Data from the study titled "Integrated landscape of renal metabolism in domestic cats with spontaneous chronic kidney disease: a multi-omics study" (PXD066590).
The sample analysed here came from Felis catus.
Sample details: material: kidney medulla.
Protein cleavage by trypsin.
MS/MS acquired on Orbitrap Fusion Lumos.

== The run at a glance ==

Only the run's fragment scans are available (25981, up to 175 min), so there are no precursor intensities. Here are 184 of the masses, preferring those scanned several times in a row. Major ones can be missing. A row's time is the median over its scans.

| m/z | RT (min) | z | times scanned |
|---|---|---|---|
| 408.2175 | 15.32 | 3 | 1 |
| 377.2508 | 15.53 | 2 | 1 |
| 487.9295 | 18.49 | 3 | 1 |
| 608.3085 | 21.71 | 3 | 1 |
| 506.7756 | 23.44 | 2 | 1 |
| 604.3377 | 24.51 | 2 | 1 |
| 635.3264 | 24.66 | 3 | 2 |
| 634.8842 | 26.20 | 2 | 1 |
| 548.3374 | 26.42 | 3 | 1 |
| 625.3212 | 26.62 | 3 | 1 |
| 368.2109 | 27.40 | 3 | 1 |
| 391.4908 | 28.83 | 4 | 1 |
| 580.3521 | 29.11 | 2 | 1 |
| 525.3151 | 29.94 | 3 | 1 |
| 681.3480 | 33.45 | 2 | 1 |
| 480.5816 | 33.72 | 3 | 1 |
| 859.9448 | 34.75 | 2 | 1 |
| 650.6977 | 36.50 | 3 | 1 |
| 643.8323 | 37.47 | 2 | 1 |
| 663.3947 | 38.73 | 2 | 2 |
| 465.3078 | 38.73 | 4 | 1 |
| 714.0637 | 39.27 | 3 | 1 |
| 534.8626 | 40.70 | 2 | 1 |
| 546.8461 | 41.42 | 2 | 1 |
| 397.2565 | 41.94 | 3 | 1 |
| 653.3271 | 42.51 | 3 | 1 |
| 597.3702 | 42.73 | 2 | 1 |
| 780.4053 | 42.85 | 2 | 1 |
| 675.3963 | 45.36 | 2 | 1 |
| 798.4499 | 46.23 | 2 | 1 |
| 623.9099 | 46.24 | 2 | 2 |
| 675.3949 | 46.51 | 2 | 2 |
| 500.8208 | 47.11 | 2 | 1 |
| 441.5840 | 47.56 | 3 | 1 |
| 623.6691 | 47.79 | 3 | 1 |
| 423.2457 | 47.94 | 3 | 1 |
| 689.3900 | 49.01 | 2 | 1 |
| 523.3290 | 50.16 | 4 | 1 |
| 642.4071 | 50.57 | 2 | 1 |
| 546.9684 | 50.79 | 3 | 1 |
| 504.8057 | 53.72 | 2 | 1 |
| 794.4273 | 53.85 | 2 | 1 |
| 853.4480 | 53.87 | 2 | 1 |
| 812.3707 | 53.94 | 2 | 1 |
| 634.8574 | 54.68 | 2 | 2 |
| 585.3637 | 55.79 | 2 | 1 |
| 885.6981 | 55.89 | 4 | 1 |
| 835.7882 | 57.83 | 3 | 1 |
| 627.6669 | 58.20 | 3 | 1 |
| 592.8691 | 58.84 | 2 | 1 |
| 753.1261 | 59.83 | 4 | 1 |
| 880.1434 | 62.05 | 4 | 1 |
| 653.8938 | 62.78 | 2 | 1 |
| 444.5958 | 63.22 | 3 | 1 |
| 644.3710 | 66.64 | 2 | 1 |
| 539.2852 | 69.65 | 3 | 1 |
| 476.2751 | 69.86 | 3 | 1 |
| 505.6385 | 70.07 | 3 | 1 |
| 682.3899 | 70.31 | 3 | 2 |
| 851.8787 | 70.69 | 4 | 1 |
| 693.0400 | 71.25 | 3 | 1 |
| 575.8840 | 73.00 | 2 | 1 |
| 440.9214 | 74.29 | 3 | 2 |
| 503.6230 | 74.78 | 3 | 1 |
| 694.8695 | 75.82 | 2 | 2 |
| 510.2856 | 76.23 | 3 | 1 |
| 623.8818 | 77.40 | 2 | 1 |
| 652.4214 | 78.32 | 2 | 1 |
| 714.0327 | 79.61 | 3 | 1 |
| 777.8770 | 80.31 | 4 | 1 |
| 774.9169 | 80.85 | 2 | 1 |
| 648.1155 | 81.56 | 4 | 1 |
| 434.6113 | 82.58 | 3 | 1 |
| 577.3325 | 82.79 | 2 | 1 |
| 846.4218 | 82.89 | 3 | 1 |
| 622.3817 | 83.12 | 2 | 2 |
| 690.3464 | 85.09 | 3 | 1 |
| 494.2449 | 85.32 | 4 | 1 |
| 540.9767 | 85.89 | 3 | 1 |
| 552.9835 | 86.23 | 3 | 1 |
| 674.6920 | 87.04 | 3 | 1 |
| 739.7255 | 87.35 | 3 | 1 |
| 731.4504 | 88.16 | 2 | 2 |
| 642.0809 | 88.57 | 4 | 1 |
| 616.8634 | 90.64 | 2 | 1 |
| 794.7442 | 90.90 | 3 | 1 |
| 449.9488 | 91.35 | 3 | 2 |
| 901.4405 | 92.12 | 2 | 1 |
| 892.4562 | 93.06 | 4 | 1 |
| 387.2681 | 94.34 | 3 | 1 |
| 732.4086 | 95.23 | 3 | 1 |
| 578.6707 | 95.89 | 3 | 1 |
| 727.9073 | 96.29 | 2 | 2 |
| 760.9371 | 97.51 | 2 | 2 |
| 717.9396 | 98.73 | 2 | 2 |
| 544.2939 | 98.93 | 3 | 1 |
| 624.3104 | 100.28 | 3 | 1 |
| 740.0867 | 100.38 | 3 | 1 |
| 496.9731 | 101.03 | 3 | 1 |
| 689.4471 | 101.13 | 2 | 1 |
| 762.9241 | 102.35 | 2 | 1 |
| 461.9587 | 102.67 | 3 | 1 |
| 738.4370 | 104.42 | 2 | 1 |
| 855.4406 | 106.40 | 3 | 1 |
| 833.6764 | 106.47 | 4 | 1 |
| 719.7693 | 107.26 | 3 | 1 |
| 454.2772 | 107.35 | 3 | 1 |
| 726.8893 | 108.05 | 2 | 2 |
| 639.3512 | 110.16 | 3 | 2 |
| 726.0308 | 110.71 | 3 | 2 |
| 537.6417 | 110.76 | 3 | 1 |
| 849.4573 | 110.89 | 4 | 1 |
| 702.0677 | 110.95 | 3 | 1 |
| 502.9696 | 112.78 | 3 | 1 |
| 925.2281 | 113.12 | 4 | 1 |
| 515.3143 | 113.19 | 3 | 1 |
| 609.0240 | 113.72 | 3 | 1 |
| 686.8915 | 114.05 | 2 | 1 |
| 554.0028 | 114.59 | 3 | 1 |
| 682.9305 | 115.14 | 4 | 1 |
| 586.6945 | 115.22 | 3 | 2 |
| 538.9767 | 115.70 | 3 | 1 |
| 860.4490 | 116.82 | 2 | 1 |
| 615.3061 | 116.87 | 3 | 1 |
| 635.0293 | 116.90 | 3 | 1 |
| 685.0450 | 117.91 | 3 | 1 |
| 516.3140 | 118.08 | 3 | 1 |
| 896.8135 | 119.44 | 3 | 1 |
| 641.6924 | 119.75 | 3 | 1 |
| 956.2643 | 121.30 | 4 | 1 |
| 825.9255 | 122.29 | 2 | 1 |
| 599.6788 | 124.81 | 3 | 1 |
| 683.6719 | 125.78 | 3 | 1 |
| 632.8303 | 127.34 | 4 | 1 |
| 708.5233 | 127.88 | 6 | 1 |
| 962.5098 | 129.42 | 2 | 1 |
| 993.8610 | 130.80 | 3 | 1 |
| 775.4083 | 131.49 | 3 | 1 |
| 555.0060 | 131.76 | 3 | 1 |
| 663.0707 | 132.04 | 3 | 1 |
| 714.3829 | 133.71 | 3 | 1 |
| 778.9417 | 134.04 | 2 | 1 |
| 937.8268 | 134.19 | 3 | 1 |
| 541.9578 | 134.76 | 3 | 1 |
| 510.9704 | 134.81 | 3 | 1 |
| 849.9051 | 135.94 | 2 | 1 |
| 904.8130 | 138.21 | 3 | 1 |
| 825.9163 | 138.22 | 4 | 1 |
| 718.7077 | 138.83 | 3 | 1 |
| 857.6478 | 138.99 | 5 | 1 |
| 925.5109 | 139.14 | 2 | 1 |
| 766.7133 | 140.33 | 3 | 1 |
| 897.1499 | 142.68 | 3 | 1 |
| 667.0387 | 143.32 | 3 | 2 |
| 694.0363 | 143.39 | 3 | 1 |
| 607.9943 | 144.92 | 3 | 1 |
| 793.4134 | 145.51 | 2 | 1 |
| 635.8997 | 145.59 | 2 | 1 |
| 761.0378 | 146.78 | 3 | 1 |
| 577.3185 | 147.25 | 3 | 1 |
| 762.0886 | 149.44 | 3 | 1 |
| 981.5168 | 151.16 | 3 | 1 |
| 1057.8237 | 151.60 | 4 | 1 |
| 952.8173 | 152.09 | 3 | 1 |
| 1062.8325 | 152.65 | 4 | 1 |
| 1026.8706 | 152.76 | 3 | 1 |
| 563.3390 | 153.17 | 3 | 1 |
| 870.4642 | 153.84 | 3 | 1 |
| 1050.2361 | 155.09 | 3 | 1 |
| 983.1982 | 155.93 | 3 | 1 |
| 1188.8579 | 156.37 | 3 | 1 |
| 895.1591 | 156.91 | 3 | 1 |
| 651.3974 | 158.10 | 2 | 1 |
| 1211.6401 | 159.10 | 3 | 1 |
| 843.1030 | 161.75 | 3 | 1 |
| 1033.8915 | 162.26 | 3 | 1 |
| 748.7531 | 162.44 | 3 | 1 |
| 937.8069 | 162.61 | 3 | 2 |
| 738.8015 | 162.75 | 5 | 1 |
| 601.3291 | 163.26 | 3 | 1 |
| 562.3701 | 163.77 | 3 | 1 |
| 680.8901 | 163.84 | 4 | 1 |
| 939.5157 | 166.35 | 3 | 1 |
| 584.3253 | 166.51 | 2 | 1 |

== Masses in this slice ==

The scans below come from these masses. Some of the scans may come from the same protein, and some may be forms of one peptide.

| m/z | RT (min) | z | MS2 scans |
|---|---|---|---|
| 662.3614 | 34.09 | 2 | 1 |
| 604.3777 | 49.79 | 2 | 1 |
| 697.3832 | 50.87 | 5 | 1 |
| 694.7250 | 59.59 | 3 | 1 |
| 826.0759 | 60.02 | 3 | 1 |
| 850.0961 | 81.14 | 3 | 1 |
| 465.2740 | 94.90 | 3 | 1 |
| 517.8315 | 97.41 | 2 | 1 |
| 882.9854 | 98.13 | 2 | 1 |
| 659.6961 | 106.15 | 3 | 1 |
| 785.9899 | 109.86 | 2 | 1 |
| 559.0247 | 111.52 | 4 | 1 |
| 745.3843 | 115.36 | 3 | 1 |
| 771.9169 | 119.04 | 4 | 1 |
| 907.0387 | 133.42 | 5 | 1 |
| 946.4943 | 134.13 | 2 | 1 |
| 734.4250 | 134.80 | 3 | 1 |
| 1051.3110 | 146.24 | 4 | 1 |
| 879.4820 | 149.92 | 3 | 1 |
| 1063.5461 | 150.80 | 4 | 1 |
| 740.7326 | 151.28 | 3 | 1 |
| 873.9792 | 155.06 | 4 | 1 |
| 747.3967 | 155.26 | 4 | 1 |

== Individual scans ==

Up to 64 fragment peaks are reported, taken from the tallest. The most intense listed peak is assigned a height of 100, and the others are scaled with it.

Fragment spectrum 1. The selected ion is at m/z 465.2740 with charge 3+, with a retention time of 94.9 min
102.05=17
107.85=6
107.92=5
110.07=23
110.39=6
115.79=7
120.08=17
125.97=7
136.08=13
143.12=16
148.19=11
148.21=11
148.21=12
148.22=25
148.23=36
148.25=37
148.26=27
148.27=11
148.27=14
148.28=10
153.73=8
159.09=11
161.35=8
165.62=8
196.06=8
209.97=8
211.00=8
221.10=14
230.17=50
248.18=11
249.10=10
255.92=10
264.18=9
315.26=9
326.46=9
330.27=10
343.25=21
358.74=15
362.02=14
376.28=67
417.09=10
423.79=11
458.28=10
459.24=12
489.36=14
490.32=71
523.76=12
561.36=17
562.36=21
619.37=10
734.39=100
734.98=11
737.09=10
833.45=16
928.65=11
Proposed sequence: [+229.1629]-LFEDVANK[+229.1629]
Certainty: 98%
Protein: Ubiquitin carboxyl-terminal hydrolase 47 (USP47, A0ABI7XNR2)
Assigned peaks:
mz,ion
376.28,y1 +K[+229.1629]
561.36,y3 +AN
343.25,b1 +[+229.1629]-L
490.32,b2 +F
619.37,b3 +E
734.39,b4 +D
833.45,b5 +V
315.26,a1
102.05,imm. E
120.08,imm. F
230.17,intact tag

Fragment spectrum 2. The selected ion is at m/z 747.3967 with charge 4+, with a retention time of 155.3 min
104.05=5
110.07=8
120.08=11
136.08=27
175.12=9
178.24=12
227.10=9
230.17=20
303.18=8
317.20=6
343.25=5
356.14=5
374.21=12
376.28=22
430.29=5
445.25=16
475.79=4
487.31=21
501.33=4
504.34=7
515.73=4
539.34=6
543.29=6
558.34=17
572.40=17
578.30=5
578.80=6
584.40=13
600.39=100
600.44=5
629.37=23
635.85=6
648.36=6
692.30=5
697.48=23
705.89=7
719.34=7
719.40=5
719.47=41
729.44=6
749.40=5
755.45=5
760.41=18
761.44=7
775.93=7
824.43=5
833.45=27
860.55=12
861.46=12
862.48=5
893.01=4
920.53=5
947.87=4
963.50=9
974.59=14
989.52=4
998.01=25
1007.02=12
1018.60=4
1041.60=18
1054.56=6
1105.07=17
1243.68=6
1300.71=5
Proposed sequence: [+229.1629]-ILAGLYNPGDGHIDPYSLTMALAAGAR
Certainty: 99%
Protein: Dimethylglycine dehydrogenase (DMGDH, A0ABI7YBQ1)
Assigned peaks:
mz,ion
175.12,y1 +R
303.18,y3 +GA
374.21,y4 +A
445.25,y5 +A
558.34,y6 +L
629.37,y7 +A
760.41,y8 +M
861.46,y9 +T
343.25,b1 +[+229.1629]-I
584.40,b4 +LAG
697.48,b5 +L
860.55,b6 +Y
974.59,b7 +N
1243.68,b10 +PGD
1300.71,b11 +G
719.40,b12^2 +H
775.93,b13^2 +I
833.45,b14^2 +D
963.50,b16^2 +PY
1007.02,b17^2 +S
824.43,b14-18^2
998.01,b17-18^2
1054.56,b18-18^2
1105.07,b19-18^2
104.05,imm. M
110.07,imm. H
136.08,imm. Y
230.17,intact tag

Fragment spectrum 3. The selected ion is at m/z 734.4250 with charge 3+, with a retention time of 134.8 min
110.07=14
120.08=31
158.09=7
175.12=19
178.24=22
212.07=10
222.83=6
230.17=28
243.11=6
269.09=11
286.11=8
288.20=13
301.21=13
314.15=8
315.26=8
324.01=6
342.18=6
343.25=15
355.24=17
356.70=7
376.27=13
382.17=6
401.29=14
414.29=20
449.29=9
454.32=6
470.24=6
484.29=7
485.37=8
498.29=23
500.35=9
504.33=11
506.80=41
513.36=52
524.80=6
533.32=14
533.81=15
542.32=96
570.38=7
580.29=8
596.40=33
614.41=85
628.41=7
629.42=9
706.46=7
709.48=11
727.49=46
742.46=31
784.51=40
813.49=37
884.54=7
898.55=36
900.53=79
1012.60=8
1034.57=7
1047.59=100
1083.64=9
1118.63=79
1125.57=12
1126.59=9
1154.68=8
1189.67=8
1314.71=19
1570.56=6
Proposed sequence: [+229.1629]-ALVTLGNNAAFSANQVIIR
Certainty: 99%
Protein: Armadillo repeat-containing domain-containing protein (LYPLA2, A0ABI7XXY3)
Assigned peaks:
mz,ion
175.12,y1 +R
288.20,y2 +I
401.29,y3 +I
500.35,y4 +V
628.41,y5 +Q
742.46,y6 +N
813.49,y7 +A
900.53,y8 +S
1047.59,y9 +F
1118.63,y10 +A
1189.67,y11 +A
301.21,b1 +[+229.1629]-A
414.29,b2 +L
513.36,b3 +V
614.41,b4 +T
727.49,b5 +L
784.51,b6 +G
898.55,b7 +N
1012.60,b8 +N
1083.64,b9 +A
1154.68,b10 +A
158.09,y1-17
596.40,b4-18
709.48,b5-18
485.37,a3
243.11,NQ internal
286.11,GNN internal
314.15,ANQ internal
342.18,NQV internal
120.08,imm. F
230.17,intact tag

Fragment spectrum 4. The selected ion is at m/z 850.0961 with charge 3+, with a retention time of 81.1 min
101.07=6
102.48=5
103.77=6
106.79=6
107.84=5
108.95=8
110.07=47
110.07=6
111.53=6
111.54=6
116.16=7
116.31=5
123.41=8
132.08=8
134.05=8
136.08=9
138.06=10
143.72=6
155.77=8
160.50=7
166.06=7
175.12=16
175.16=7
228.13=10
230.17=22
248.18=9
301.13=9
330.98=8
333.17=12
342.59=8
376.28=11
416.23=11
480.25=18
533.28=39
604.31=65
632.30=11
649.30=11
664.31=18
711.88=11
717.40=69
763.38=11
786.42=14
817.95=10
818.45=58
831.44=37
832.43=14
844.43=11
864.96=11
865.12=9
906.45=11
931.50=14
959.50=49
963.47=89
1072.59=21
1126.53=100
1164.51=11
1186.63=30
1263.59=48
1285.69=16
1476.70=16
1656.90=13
Proposed sequence: [+229.1629]-STDAINQINVHYGGVTNLC[+57.0215]SR
Certainty: 99%
Protein: Calcium-transporting ATPase (ATP2B4, A0ABI7YRU4)
Assigned peaks:
mz,ion
175.12,y1 +R
649.30,y5
906.45,y8 +GVT
963.47,y9 +G
1126.53,y10 +Y
1263.59,y11 +H
632.30,y11^2
1476.70,y13 +NV
533.28,b3 +[+229.1629]-STD
604.31,b4 +A
717.40,b5 +I
831.44,b6 +N
959.50,b7 +Q
1072.59,b8 +I
1186.63,b9 +N
1285.69,b10 +V
711.88,b11^2 +H
931.50,a7
844.43,parent-17^3
228.13,IN internal
301.13,HY internal
101.07,imm. Q
110.07,imm. H
136.08,imm. Y
230.17,intact tag

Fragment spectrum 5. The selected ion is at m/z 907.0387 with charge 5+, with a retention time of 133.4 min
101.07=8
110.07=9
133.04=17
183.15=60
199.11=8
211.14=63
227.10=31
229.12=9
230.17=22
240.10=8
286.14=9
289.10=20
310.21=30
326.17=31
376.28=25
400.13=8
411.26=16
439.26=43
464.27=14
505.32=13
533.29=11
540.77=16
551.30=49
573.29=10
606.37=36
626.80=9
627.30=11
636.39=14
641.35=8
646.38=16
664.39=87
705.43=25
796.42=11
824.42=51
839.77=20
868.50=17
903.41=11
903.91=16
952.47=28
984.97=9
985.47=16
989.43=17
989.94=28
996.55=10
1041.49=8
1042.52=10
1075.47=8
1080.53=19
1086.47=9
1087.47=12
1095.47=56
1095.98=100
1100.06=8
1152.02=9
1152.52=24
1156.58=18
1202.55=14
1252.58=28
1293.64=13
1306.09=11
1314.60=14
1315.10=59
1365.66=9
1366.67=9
Proposed sequence: unidentified

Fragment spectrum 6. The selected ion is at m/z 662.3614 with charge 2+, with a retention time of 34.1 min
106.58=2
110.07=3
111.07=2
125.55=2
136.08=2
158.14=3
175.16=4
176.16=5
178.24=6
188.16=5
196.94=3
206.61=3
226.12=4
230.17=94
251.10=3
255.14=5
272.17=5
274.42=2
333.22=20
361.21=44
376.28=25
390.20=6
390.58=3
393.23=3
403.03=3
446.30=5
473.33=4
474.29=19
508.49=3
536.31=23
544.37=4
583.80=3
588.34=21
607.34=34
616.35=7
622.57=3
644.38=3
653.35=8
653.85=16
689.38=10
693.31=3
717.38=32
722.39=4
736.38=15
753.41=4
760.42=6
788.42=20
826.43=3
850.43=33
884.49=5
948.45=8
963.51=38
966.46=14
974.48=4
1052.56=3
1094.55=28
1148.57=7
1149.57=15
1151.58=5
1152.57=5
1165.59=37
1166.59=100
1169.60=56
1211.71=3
Proposed sequence: [+229.1629]-MLNEAC[+57.0215]K[+229.1629]
Certainty: 99%
Protein: Annexin (ANXA13, A0ABI7YC11)
Assigned peaks:
mz,ion
376.28,y1 +K[+229.1629]
536.31,y2 +C[+57.0215]
607.34,y3 +A
736.38,y4 +E
850.43,y5 +N
963.51,y6 +L
361.21,b1 +[+229.1629]-M
474.29,b2 +L
588.34,b3 +N
717.38,b4 +E
788.42,b5 +A
948.45,b6 +C[+57.0215]
333.22,a1
446.30,a2
689.38,a4
760.42,a5
653.35,parent-18^2
653.85,parent-17^2
230.17,intact tag

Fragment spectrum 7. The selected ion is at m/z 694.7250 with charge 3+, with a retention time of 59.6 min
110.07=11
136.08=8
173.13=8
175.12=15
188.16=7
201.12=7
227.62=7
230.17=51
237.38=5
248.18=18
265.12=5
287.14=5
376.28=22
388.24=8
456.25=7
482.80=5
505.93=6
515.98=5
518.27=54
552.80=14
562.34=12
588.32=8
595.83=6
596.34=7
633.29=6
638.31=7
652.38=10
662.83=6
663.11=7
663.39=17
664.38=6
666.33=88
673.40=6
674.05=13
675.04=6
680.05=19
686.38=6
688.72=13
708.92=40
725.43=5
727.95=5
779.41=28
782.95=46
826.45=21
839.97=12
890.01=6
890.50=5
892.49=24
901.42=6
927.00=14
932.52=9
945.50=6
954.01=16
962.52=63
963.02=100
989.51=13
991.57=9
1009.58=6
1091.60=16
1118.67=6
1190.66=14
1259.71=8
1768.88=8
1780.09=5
Proposed sequence: [+229.1629]-GTYDILVTK[+229.1629]DNQTR
Certainty: 99%
Protein: cAMP-dependent protein kinase type II-alpha regulatory subunit (PRKAR2A, A0ABI8AAM4)
Assigned peaks:
mz,ion
175.12,y1 +R
518.27,y4 +NQT
633.29,y5 +D
1091.60,y7 +TK[+229.1629]
1190.66,y8 +V
595.83,y8^2
652.38,y9^2 +L
708.92,y10^2 +I
388.24,b2 +[+229.1629]-GT
666.33,b4 +YD
779.41,b5 +I
892.49,b6 +L
991.57,b7 +V
725.43,b9^2 +TK[+229.1629]
782.95,b10^2 +D
839.97,b11^2 +N
688.72,parent-18^3
173.13,VT-28 internal
201.12,VT internal
265.12,TY internal
136.08,imm. Y
230.17,intact tag
596.34,y8^2 iso1

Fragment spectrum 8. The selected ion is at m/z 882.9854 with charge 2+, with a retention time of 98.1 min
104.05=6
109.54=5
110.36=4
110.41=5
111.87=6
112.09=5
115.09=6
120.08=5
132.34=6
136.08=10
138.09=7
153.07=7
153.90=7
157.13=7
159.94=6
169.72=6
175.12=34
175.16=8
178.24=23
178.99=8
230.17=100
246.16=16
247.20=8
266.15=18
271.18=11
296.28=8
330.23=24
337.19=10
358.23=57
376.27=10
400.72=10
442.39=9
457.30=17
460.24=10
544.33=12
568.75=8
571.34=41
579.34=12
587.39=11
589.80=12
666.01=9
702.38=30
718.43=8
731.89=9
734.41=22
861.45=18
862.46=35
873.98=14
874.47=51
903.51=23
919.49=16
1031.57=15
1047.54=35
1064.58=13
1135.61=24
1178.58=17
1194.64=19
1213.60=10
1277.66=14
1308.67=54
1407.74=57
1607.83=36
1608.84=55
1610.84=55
Proposed sequence: [+229.1629]-QVNYQGQMVSLIR
Certainty: 99%
Protein: Calpain-1 catalytic subunit (IARS1, A0ABI7ZY33)
Assigned peaks:
mz,ion
175.12,y1 +R
587.39,y5
718.43,y6 +M
903.51,y8 +GQ
1031.57,y9 +Q
1194.64,y10 +Y
1308.67,y11 +N
1407.74,y12 +V
358.23,b1 +[+229.1629]-Q
457.30,b2 +V
571.34,b3 +N
734.41,b4 +Y
862.46,b5 +Q
919.49,b6 +G
1047.54,b7 +Q
1178.58,b8 +M
1277.66,b9 +V
271.18,y2-17
330.23,a1
873.98,parent-18^2
874.47,parent-17^2
104.05,imm. M
112.09,imm. R-17
136.08,imm. Y
230.17,intact tag

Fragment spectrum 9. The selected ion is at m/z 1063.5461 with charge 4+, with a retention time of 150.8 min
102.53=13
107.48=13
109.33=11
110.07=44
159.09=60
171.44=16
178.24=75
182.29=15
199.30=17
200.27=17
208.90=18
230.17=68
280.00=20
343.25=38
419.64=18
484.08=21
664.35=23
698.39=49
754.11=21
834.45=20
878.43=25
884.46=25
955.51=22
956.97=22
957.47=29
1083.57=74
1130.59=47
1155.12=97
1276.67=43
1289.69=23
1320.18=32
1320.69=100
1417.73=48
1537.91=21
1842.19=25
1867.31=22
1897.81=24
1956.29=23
Proposed sequence: [+229.1629]-LPEEWAQWFGHSGWPGYVRPLPAVEGPAAVAAPAYSR as its M+2 isotope
Certainty: 90%
Protein: Heat shock protein beta-1 (HSPB1, M3WWP2)
Assigned peaks:
mz,ion
664.35,y6
834.45,y8 +VA
1130.59,y12
1155.12,y23^2
1276.67,y25^2 +GW
1320.18,y26^2 +S
343.25,b1 +[+229.1629]-L
698.39,b4 +PEE
884.46,b5 +W
955.51,b6 +A
1083.57,b7 +Q
110.07,imm. H
159.09,imm. W
230.17,intact tag
1320.69,y26^2 iso1

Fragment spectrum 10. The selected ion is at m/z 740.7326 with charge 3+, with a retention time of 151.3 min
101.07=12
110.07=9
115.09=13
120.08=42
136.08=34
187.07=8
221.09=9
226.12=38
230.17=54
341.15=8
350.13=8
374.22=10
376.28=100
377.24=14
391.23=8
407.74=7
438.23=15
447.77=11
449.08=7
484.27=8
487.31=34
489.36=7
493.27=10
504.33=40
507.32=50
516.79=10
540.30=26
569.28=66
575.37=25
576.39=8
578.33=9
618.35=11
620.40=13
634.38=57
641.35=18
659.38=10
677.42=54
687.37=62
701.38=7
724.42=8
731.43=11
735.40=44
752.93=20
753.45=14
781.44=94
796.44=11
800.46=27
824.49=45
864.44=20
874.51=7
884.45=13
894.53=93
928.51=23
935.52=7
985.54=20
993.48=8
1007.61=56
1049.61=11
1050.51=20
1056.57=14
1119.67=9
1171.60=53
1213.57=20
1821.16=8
Proposed sequence: [+229.1629]-GSLFFLLYGEEC[+57.0215]AQK[+229.1629]
Certainty: 99%
Protein: Armadillo repeat-containing domain-containing protein (LYPLA2, A0ABI7XXY3)
Assigned peaks:
mz,ion
376.28,y1 +K[+229.1629]
504.33,y2 +Q
575.37,y3 +A
735.40,y4 +C[+57.0215]
864.44,y5 +E
993.48,y6 +E
1050.51,y7 +G
1213.57,y8 +Y
374.22,b2 +[+229.1629]-GS
487.31,b3 +L
634.38,b4 +F
781.44,b5 +F
894.53,b6 +L
1007.61,b7 +L
753.45,a5
187.07,GE internal
221.09,YG internal
350.13,YGE internal
101.07,imm. Q
120.08,imm. F
136.08,imm. Y
230.17,intact tag

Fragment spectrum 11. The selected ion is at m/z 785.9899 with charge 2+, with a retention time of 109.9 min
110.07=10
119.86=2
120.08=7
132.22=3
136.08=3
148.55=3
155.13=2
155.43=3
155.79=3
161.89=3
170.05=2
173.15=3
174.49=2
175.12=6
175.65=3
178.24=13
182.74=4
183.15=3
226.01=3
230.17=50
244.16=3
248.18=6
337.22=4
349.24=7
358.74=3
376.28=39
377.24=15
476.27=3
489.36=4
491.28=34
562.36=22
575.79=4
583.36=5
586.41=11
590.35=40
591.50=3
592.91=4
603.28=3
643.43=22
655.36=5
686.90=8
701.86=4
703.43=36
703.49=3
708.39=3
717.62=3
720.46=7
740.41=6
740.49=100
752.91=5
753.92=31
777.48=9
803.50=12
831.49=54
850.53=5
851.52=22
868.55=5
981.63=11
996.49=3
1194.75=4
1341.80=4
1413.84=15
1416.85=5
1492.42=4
Proposed sequence: [+229.1629]-FNVIQPGPIK[+229.1629]
Certainty: 99%
Protein: 2,4-dienoyl-CoA reductase 1 (NADK, A0ABI7YMC4)
Assigned peaks:
mz,ion
376.28,y1 +K[+229.1629]
489.36,y2 +I
586.41,y3 +P
643.43,y4 +G
740.49,y5 +P
868.55,y6 +Q
981.63,y7 +I
1194.75,y9 +NV
377.24,b1 +[+229.1629]-F
491.28,b2 +N
590.35,b3 +V
703.43,b4 +I
831.49,b5 +Q
851.52,y6-17
349.24,a1
562.36,a3
803.50,a5
777.48,parent-17^2
120.08,imm. F
230.17,intact tag

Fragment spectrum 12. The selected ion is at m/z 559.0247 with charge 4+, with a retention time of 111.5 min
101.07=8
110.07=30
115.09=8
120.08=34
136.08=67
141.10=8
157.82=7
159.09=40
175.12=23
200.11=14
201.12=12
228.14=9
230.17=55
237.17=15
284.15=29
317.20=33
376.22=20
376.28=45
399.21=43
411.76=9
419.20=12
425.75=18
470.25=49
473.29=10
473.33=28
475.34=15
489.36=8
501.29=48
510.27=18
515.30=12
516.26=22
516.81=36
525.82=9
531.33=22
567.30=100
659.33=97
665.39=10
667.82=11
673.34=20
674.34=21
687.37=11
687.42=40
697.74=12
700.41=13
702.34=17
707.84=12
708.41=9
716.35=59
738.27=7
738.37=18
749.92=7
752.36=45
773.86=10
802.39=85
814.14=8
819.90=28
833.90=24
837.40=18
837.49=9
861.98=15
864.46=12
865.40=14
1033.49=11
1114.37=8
Proposed sequence: [+229.1629]-SPSWDPFRDWYPAHSR
Certainty: 99%
Protein: Heat shock protein beta-1 (HSPB1, M3WWP2)
Assigned peaks:
mz,ion
175.12,y1 +R
399.21,y3 +HS
200.11,y3^2
470.25,y4 +A
567.30,y5 +P
284.15,y5^2
667.82,y10^2
716.35,y11^2 +P
773.86,y12^2 +D
317.20,b1 +[+229.1629]-S
501.29,b3 +PS
687.37,b4 +W
802.39,b5 +D
659.33,b9^2
752.36,b10^2 +W
833.90,b11^2 +Y
473.29,a3
419.20,FRD internal
516.26,DPFR internal
702.34,PFRDW internal
865.40,PFRDWY internal
110.07,imm. H
120.08,imm. F
136.08,imm. Y
159.09,imm. W
230.17,intact tag

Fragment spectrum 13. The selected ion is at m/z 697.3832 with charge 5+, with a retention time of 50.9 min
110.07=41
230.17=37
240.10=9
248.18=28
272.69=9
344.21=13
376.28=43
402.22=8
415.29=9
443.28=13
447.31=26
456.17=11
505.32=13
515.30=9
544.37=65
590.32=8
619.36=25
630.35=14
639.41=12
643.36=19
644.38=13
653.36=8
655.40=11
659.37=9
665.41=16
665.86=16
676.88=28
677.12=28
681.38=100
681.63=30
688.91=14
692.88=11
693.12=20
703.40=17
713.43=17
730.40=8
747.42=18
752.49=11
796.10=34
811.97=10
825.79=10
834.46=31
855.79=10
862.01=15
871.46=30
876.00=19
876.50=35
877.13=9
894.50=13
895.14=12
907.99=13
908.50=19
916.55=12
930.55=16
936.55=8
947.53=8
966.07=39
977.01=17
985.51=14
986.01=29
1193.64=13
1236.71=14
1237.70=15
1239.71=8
Proposed sequence: [+229.1629]-GDIQPSAAVK[+229.1629]PLSHAPGN[+0.9840]GEPEAQQPAK[+229.1629]
Certainty: 80%
Also possible: something else (20%)
Protein: Annexin (ANXA13, A0ABI7YC11), if the peptide is right
Assigned peaks:
mz,ion
376.28,y1 +K[+229.1629]
447.31,y2 +A
544.37,y3 +P
272.69,y3^2
947.53,y24^3
402.22,b2 +[+229.1629]-GD
515.30,b3 +I
643.36,b4 +Q
713.43,b10^2
862.01,b13^2 +PLS
930.55,b14^2 +H
966.07,b15^2 +A
644.38,b15^3
1193.64,b20^2
796.10,b20^3
871.46,b22^3 +PE
895.14,b23^3 +A
655.40,y4-17
456.17,PGN[+0.9840]GE internal
110.07,imm. H
230.17,intact tag

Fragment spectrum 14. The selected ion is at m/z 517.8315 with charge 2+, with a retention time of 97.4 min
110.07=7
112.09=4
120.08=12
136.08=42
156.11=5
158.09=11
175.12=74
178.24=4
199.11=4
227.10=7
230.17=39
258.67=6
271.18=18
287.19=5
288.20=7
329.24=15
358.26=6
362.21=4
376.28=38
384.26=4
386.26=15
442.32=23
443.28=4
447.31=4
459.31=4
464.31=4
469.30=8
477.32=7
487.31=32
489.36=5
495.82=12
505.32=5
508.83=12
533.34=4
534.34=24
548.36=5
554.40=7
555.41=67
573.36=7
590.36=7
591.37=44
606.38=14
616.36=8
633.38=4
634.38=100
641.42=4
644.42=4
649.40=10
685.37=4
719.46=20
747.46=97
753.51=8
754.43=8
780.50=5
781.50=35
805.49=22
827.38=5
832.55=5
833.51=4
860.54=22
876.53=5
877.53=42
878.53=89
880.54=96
Proposed sequence: [+229.1629]-GVTFLLR
Certainty: 99%
Protein: Ig-like domain-containing protein (A1BG, A0ABI8APP3)
Assigned peaks:
mz,ion
175.12,y1 +R
288.20,y2 +L
548.36,y4 +FL
649.40,y5 +T
287.19,b1 +[+229.1629]-G
386.26,b2 +V
487.31,b3 +T
634.38,b4 +F
747.46,b5 +L
860.54,b6 +L
158.09,y1-17
271.18,y2-17
384.26,y3-17
469.30,b3-18
616.36,b4-18
358.26,a2
459.31,a3
606.38,a4
719.46,a5
832.55,a6
508.83,parent-18^2
362.21,TFL internal
112.09,imm. R-17
120.08,imm. F
230.17,intact tag

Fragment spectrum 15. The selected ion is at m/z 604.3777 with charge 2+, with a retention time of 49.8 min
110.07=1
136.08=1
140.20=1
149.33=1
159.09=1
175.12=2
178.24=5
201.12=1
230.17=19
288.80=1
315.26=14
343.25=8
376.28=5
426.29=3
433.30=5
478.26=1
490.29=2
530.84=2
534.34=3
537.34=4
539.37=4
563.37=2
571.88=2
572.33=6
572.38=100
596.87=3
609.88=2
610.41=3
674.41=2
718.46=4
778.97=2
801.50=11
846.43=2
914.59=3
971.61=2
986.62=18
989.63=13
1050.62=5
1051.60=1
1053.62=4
Proposed sequence: [+229.1629]-IVTMTGK[+229.1629]
Certainty: 40%
Also possible: something else (60%)
Protein: FERM domain-containing protein (EPB41L3, A0ABI7W948), if the peptide is right
Assigned peaks:
mz,ion
376.28,y1 +K[+229.1629]
433.30,y2 +G
534.34,y3 +T
343.25,b1 +[+229.1629]-I
674.41,b4 +VTM
315.26,a1
230.17,intact tag

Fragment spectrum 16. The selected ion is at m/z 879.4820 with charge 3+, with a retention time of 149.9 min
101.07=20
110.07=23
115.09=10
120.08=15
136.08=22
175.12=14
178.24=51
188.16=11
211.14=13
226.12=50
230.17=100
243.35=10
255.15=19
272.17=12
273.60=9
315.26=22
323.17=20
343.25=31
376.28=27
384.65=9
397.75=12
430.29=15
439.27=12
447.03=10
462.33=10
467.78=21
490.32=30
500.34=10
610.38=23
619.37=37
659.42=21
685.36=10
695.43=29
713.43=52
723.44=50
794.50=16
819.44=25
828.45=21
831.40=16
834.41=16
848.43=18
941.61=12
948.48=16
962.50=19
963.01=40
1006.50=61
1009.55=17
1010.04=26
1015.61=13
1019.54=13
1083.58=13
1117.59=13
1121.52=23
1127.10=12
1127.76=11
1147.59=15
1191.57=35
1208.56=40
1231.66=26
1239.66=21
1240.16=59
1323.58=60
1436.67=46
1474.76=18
Proposed sequence: [+229.1629]-LFEAEEQDLFK[+229.1629]DIQSLPR
Certainty: 99%
Protein: EH domain-containing protein 1 (MAP4K2, A0ABI8AQW1)
Assigned peaks:
mz,ion
175.12,y1 +R
272.17,y2 +P
713.43,y6
828.45,y7 +D
723.44,y10^2 +LFK[+229.1629]
1009.55,y15^2
1147.59,y17^2 +FE
343.25,b1 +[+229.1629]-L
490.32,b2 +F
619.37,b3 +E
819.44,b5 +AE
948.48,b6 +E
1191.57,b8 +QD
962.50,b12^2
1231.66,b17^2
255.15,y2-17
695.43,y6-18
1010.04,b13-18^2
1117.59,b15-18^2
315.26,a1
462.33,a2
101.07,imm. Q
120.08,imm. F
230.17,intact tag
963.01,b12^2 iso1

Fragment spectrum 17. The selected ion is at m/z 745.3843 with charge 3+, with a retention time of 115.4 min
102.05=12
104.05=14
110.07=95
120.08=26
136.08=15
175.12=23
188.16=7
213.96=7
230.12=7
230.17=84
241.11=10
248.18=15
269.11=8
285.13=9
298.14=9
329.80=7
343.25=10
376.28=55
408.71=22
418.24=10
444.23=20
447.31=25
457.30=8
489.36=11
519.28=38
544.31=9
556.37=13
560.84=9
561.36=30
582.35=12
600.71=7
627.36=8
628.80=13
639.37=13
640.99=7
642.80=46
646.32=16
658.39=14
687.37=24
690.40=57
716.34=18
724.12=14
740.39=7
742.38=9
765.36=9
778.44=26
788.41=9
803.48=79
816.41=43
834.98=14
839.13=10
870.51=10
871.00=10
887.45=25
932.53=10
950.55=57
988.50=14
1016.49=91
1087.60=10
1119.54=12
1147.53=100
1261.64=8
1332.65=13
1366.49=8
Proposed sequence: [+229.1629]-GMTPAEAEMHFLENAK[+229.1629]
Certainty: 99%
Protein: FERM domain-containing protein (EPB41L3, A0ABI7W948)
Assigned peaks:
mz,ion
376.28,y1 +K[+229.1629]
447.31,y2 +A
561.36,y3 +N
690.40,y4 +E
803.48,y5 +L
950.55,y6 +F
1087.60,y7 +H
544.31,y7^2
418.24,b2 +[+229.1629]-GM
519.28,b3 +T
687.37,b5 +PA
816.41,b6 +E
887.45,b7 +A
1016.49,b8 +E
1147.53,b9 +M
642.80,b10^2 +H
716.34,b11^2 +F
988.50,a8
1119.54,a9
241.11,MH-28 internal
269.11,MH internal
285.13,HF internal
298.14,PAE internal
102.05,imm. E
104.05,imm. M
110.07,imm. H
120.08,imm. F
230.17,intact tag

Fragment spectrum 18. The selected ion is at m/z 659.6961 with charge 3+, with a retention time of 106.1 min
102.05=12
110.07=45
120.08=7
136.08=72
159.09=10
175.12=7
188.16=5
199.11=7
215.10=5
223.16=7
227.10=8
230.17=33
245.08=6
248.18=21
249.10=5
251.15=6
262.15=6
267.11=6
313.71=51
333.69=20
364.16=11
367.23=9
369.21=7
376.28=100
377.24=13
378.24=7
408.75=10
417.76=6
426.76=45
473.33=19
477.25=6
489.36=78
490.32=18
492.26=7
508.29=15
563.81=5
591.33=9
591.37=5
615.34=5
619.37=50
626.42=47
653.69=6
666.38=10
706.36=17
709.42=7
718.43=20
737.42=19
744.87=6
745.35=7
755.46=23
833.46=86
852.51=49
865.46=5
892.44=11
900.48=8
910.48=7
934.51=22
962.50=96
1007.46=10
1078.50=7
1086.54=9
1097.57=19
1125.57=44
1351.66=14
Proposed sequence: [+229.1629]-FLEVDEYPEHIK[+229.1629]
Certainty: 99%
Protein: Ubiquitin carboxyl-terminal hydrolase 47 (USP47, A0ABI7XNR2)
Assigned peaks:
mz,ion
376.28,y1 +K[+229.1629]
489.36,y2 +I
626.42,y3 +H
313.71,y3^2
755.46,y4 +E
378.24,y4^2
852.51,y5 +P
426.76,y5^2
508.29,y6^2 +Y
377.24,b1 +[+229.1629]-F
490.32,b2 +L
619.37,b3 +E
718.43,b4 +V
833.46,b5 +D
962.50,b6 +E
1125.57,b7 +Y
1351.66,b9 +PE
744.87,b10^2 +H
417.76,y5-18^2
563.81,y7-18^2
591.37,a3
934.51,a6
1097.57,a7
653.69,parent-18^3
199.11,PE-28 internal
215.10,VD internal
223.16,HI-28 internal
227.10,PE internal
245.08,DE internal
249.10,EH-18 internal
251.15,HI internal
267.11,EH internal
364.16,PEH internal
477.25,PEHI internal
102.05,imm. E
110.07,imm. H
120.08,imm. F
136.08,imm. Y
230.17,intact tag
Probably mixed in: [+229.1629]-HLEGAYADWDVVMSR, charge 3, m/z 659.99; its peaks: y1 175.12, y2 262.15, y4 492.26, y5 591.33, b4 666.38, y6 706.36, b5 737.42, y7 892.44, b6 900.48, y8 1007.46, y9 1078.50, b8 1086.54

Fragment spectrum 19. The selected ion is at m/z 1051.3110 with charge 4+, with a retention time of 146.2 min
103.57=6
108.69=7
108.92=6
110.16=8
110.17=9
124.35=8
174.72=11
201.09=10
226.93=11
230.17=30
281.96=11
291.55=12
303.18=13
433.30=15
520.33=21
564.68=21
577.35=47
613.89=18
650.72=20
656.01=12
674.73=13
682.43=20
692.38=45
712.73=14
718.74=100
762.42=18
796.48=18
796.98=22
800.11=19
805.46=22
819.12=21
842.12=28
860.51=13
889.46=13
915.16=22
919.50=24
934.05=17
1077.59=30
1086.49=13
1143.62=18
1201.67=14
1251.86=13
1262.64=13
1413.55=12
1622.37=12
Proposed sequence: [+229.1629]-TIGTK[+229.1629]PVAHIDQFTADMLGSAELAEEVNLN[+0.9840]GSGK[+229.1629]
Certainty: 90%
Protein: T-complex protein 1 subunit delta (CCT4, A0ABI7VRY6)
Assigned peaks:
mz,ion
433.30,y2 +GK[+229.1629]
520.33,y3 +S
577.35,y4 +G
692.38,y5 +N[+0.9840]
805.46,y6 +L
919.50,y7 +N
613.89,b8^2
682.43,b9^2 +H
796.48,b11^2 +ID
860.51,b12^2 +Q
934.05,b13^2 +F
1077.59,b16^2 +TAD
718.74,b16^3
762.42,b17^3 +M
800.11,b18^3 +L
819.12,b19^3 +G
201.09,AE internal
230.17,intact tag
796.98,b11^2 iso1

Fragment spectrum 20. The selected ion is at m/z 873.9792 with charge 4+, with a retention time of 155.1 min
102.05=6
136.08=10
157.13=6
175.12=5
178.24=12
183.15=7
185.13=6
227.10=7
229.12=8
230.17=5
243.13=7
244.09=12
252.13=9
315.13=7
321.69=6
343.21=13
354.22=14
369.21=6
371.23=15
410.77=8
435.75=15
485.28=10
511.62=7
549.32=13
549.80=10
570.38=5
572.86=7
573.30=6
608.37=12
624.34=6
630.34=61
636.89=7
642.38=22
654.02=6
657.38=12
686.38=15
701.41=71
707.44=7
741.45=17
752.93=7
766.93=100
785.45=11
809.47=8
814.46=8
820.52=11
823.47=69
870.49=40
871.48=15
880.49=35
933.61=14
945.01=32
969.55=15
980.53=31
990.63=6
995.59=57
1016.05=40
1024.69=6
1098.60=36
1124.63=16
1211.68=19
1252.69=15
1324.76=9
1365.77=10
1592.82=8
Proposed sequence: [+229.1629]-VGQQVEVELLGTNYPATVIQEPLVLTEPAR
Certainty: 90%
Protein: Dimethylglycine dehydrogenase (DMGDH, A0ABI7YBQ1)
Assigned peaks:
mz,ion
175.12,y1 +R
343.21,y3 +PA
573.30,y5 +TE
686.38,y6 +L
785.45,y7 +V
995.59,y9 +PL
1124.63,y10 +E
1252.69,y11 +Q
1365.77,y12 +I
642.38,b4
741.45,b5 +V
870.49,b6 +E
969.55,b7 +V
1098.60,b8 +E
1211.68,b9 +L
1324.76,b10 +L
369.21,PATV internal
102.05,imm. E
136.08,imm. Y
230.17,intact tag

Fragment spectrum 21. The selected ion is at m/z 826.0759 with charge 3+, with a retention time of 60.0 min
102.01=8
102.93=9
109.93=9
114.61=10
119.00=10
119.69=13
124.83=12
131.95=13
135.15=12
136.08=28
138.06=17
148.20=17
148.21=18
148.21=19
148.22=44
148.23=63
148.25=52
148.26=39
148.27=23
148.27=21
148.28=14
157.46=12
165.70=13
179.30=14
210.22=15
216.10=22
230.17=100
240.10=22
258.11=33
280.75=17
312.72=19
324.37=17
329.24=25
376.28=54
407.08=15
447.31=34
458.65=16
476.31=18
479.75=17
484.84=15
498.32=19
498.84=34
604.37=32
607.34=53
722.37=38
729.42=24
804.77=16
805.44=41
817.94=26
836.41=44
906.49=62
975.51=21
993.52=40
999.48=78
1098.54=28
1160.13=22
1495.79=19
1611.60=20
Proposed sequence: [+229.1629]-VFQSNTSQEQVYNDC[+57.0215]AK[+229.1629]
Certainty: 99%
Protein: Kinesin-like protein (KIF5B, A0ABI7ZCH8)
Assigned peaks:
mz,ion
376.28,y1 +K[+229.1629]
447.31,y2 +A
607.34,y3 +C[+57.0215]
722.37,y4 +D
836.41,y5 +N
999.48,y6 +Y
1098.54,y7 +V
329.24,b1 +[+229.1629]-V
476.31,b2 +F
604.37,b3 +Q
805.44,b5 +SN
906.49,b6 +T
993.52,b7 +S
975.51,b7-18
136.08,imm. Y
230.17,intact tag

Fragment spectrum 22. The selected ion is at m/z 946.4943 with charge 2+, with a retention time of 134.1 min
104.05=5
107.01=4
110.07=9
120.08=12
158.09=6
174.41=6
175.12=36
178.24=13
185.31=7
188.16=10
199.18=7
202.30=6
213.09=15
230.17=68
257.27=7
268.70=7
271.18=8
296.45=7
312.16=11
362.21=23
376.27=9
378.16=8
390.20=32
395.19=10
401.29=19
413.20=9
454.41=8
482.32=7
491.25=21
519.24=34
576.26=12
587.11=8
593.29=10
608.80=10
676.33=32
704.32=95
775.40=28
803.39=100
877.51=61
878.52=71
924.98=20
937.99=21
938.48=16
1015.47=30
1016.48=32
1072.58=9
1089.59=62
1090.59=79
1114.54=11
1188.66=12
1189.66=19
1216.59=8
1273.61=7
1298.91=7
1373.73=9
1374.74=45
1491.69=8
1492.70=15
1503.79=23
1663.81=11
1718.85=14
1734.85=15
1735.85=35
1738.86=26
Proposed sequence: [+229.1629]-C[+57.0215]EGQVPDVTFELLR
Certainty: 99%
Protein: Ig-like domain-containing protein (A1BG, A0ABI8APP3)
Assigned peaks:
mz,ion
175.12,y1 +R
401.29,y3 +LL
877.51,y7
1089.59,y9 +PD
1188.66,y10 +V
1373.73,y12 +GQ
390.20,b1 +[+229.1629]-C[+57.0215]
519.24,b2 +E
576.26,b3 +G
704.32,b4 +Q
803.39,b5 +V
1015.47,b7 +PD
1114.54,b8 +V
1491.69,b11 +TFE
158.09,y1-17
271.18,y2-17
362.21,a1
491.25,a2
676.33,a4
775.40,a5
213.09,PD internal
312.16,VPD internal
378.16,TFE internal
413.20,PDVT internal
120.08,imm. F
230.17,intact tag
1016.48,b7 iso1
1090.59,y9 iso1
1492.70,b11 iso1

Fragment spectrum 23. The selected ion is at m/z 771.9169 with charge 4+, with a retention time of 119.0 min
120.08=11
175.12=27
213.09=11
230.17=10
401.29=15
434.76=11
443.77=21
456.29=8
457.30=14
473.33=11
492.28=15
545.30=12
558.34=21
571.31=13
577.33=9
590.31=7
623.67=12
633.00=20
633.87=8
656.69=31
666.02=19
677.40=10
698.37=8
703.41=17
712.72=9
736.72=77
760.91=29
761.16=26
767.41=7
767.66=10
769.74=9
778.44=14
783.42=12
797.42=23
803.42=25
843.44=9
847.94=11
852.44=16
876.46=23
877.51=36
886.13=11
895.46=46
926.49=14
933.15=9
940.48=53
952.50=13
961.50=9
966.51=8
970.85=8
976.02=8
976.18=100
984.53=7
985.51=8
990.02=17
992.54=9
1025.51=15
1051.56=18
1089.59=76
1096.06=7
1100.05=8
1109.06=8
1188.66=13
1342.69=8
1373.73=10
Compared with scan 22, this peptide measures about 1192.66 Da heavier. Recurring here: that scan's y1, y3, y7, y9, y10 and y12.
Proposed sequence: [+229.1629]-GAVTPGRDAVLRC[+57.0215]EGQVPDVTFELLR
Certainty: 99%
Protein: Ig-like domain-containing protein (A1BG, A0ABI8APP3)
Assigned peaks:
mz,ion
175.12,y1 +R
401.29,y3 +LL
677.40,y5 +FE
778.44,y6 +T
877.51,y7 +V
992.54,y8 +D
1089.59,y9 +P
545.30,y9^2
1188.66,y10 +V
1373.73,y12 +GQ
966.51,y16^2
1051.56,y18^2 +AV
1109.06,y19^2 +D
457.30,b3 +[+229.1629]-GAV
558.34,b4 +T
434.76,b7^2 +PGR
492.28,b8^2 +D
577.33,b10^2 +AV
633.87,b11^2 +L
571.31,b14^3 +RC[+57.0215]E
590.31,b15^3 +G
633.00,b16^3 +Q
666.02,b17^3 +V
698.37,b18^3 +P
736.72,b19^3 +D
769.74,b20^3 +V
803.42,b21^3 +T
852.44,b22^3 +F
1342.69,b23^2 +E
895.46,b23^3
933.15,b24^3 +L
970.85,b25^3 +L
1100.05,y19-18^2
703.41,b12-17^2
783.42,b13-17^2
847.94,b14-17^2
876.46,b15-17^2
940.48,b16-17^2
990.02,b17-17^2
1096.06,b19-17^2
767.41,parent-18^4
767.66,parent-17^4
213.09,PD internal
120.08,imm. F
230.17,intact tag

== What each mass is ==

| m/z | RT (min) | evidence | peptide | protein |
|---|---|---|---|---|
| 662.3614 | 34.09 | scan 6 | [+229.1629]-MLNEAC[+57.0215]K[+229.1629] | ANXA13 |
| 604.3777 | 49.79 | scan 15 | [+229.1629]-IVTMTGK[+229.1629] (only a guess) | EPB41L3, if the peptide is right |
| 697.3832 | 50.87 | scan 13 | [+229.1629]-GDIQPSAAVK[+229.1629]PLSHAPGN[+0.9840]GEPEAQQPAK[+229.1629] (uncertain) | ANXA13, if the peptide is right |
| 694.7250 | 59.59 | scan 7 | [+229.1629]-GTYDILVTK[+229.1629]DNQTR | PRKAR2A |
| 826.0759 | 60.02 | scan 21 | [+229.1629]-VFQSNTSQEQVYNDC[+57.0215]AK[+229.1629] | KIF5B |
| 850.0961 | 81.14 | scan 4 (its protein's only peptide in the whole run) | [+229.1629]-STDAINQINVHYGGVTNLC[+57.0215]SR | ATP2B4 (rests on one peptide) |
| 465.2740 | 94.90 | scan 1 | [+229.1629]-LFEDVANK[+229.1629] | USP47 |
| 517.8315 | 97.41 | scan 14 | [+229.1629]-GVTFLLR | A1BG |
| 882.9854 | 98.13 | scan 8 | [+229.1629]-QVNYQGQMVSLIR | IARS1 |
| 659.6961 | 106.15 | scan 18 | [+229.1629]-FLEVDEYPEHIK[+229.1629] | USP47 |
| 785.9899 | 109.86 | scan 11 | [+229.1629]-FNVIQPGPIK[+229.1629] | NADK |
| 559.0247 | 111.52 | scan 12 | [+229.1629]-SPSWDPFRDWYPAHSR | HSPB1 |
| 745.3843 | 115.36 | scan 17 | [+229.1629]-GMTPAEAEMHFLENAK[+229.1629] | EPB41L3 |
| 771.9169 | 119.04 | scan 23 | [+229.1629]-GAVTPGRDAVLRC[+57.0215]EGQVPDVTFELLR | A1BG |
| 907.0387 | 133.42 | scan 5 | unknown | - |
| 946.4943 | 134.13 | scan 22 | [+229.1629]-C[+57.0215]EGQVPDVTFELLR | A1BG |
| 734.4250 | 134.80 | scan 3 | [+229.1629]-ALVTLGNNAAFSANQVIIR | LYPLA2 |
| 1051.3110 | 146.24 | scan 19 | [+229.1629]-TIGTK[+229.1629]PVAHIDQFTADMLGSAELAEEVNLN[+0.9840]GSGK[+229.1629] | CCT4 |
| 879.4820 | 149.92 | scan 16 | [+229.1629]-LFEAEEQDLFK[+229.1629]DIQSLPR | MAP4K2 |
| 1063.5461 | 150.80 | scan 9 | [+229.1629]-LPEEWAQWFGHSGWPGYVRPLPAVEGPAAVAAPAYSR as its M+2 isotope | HSPB1 |
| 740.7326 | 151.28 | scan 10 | [+229.1629]-GSLFFLLYGEEC[+57.0215]AQK[+229.1629] | LYPLA2 |
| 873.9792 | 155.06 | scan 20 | [+229.1629]-VGQQVEVELLGTNYPATVIQEPLVLTEPAR | DMGDH |
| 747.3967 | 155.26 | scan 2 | [+229.1629]-ILAGLYNPGDGHIDPYSLTMALAAGAR | DMGDH |

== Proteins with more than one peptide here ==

- Scans 1 and 18: 2 peptides of Ubiquitin carboxyl-terminal hydrolase 47 (USP47, A0ABI7XNR2). These scans cover residues 73-80 and 572-583 of its 1376 residues.
- Scans 2 and 20: 2 peptides of Dimethylglycine dehydrogenase (DMGDH, A0ABI7YBQ1). These scans cover residues 179-205 and 823-852 of its 864 residues.
- Scans 3 and 10: 2 peptides of Armadillo repeat-containing domain-containing protein (LYPLA2, A0ABI7XXY3). These scans cover residues 82-100 and 271-285 of its 350 residues.
- Scans 9 and 12: 2 peptides of Heat shock protein beta-1 (HSPB1, M3WWP2). These scans cover residues 13-28 and 39-75 of its 205 residues.
- Scans 14, 22 and 23: 3 peptides of Ig-like domain-containing protein (A1BG, A0ABI8APP3). These scans cover residues 148-154 and 419-444 of its 503 residues.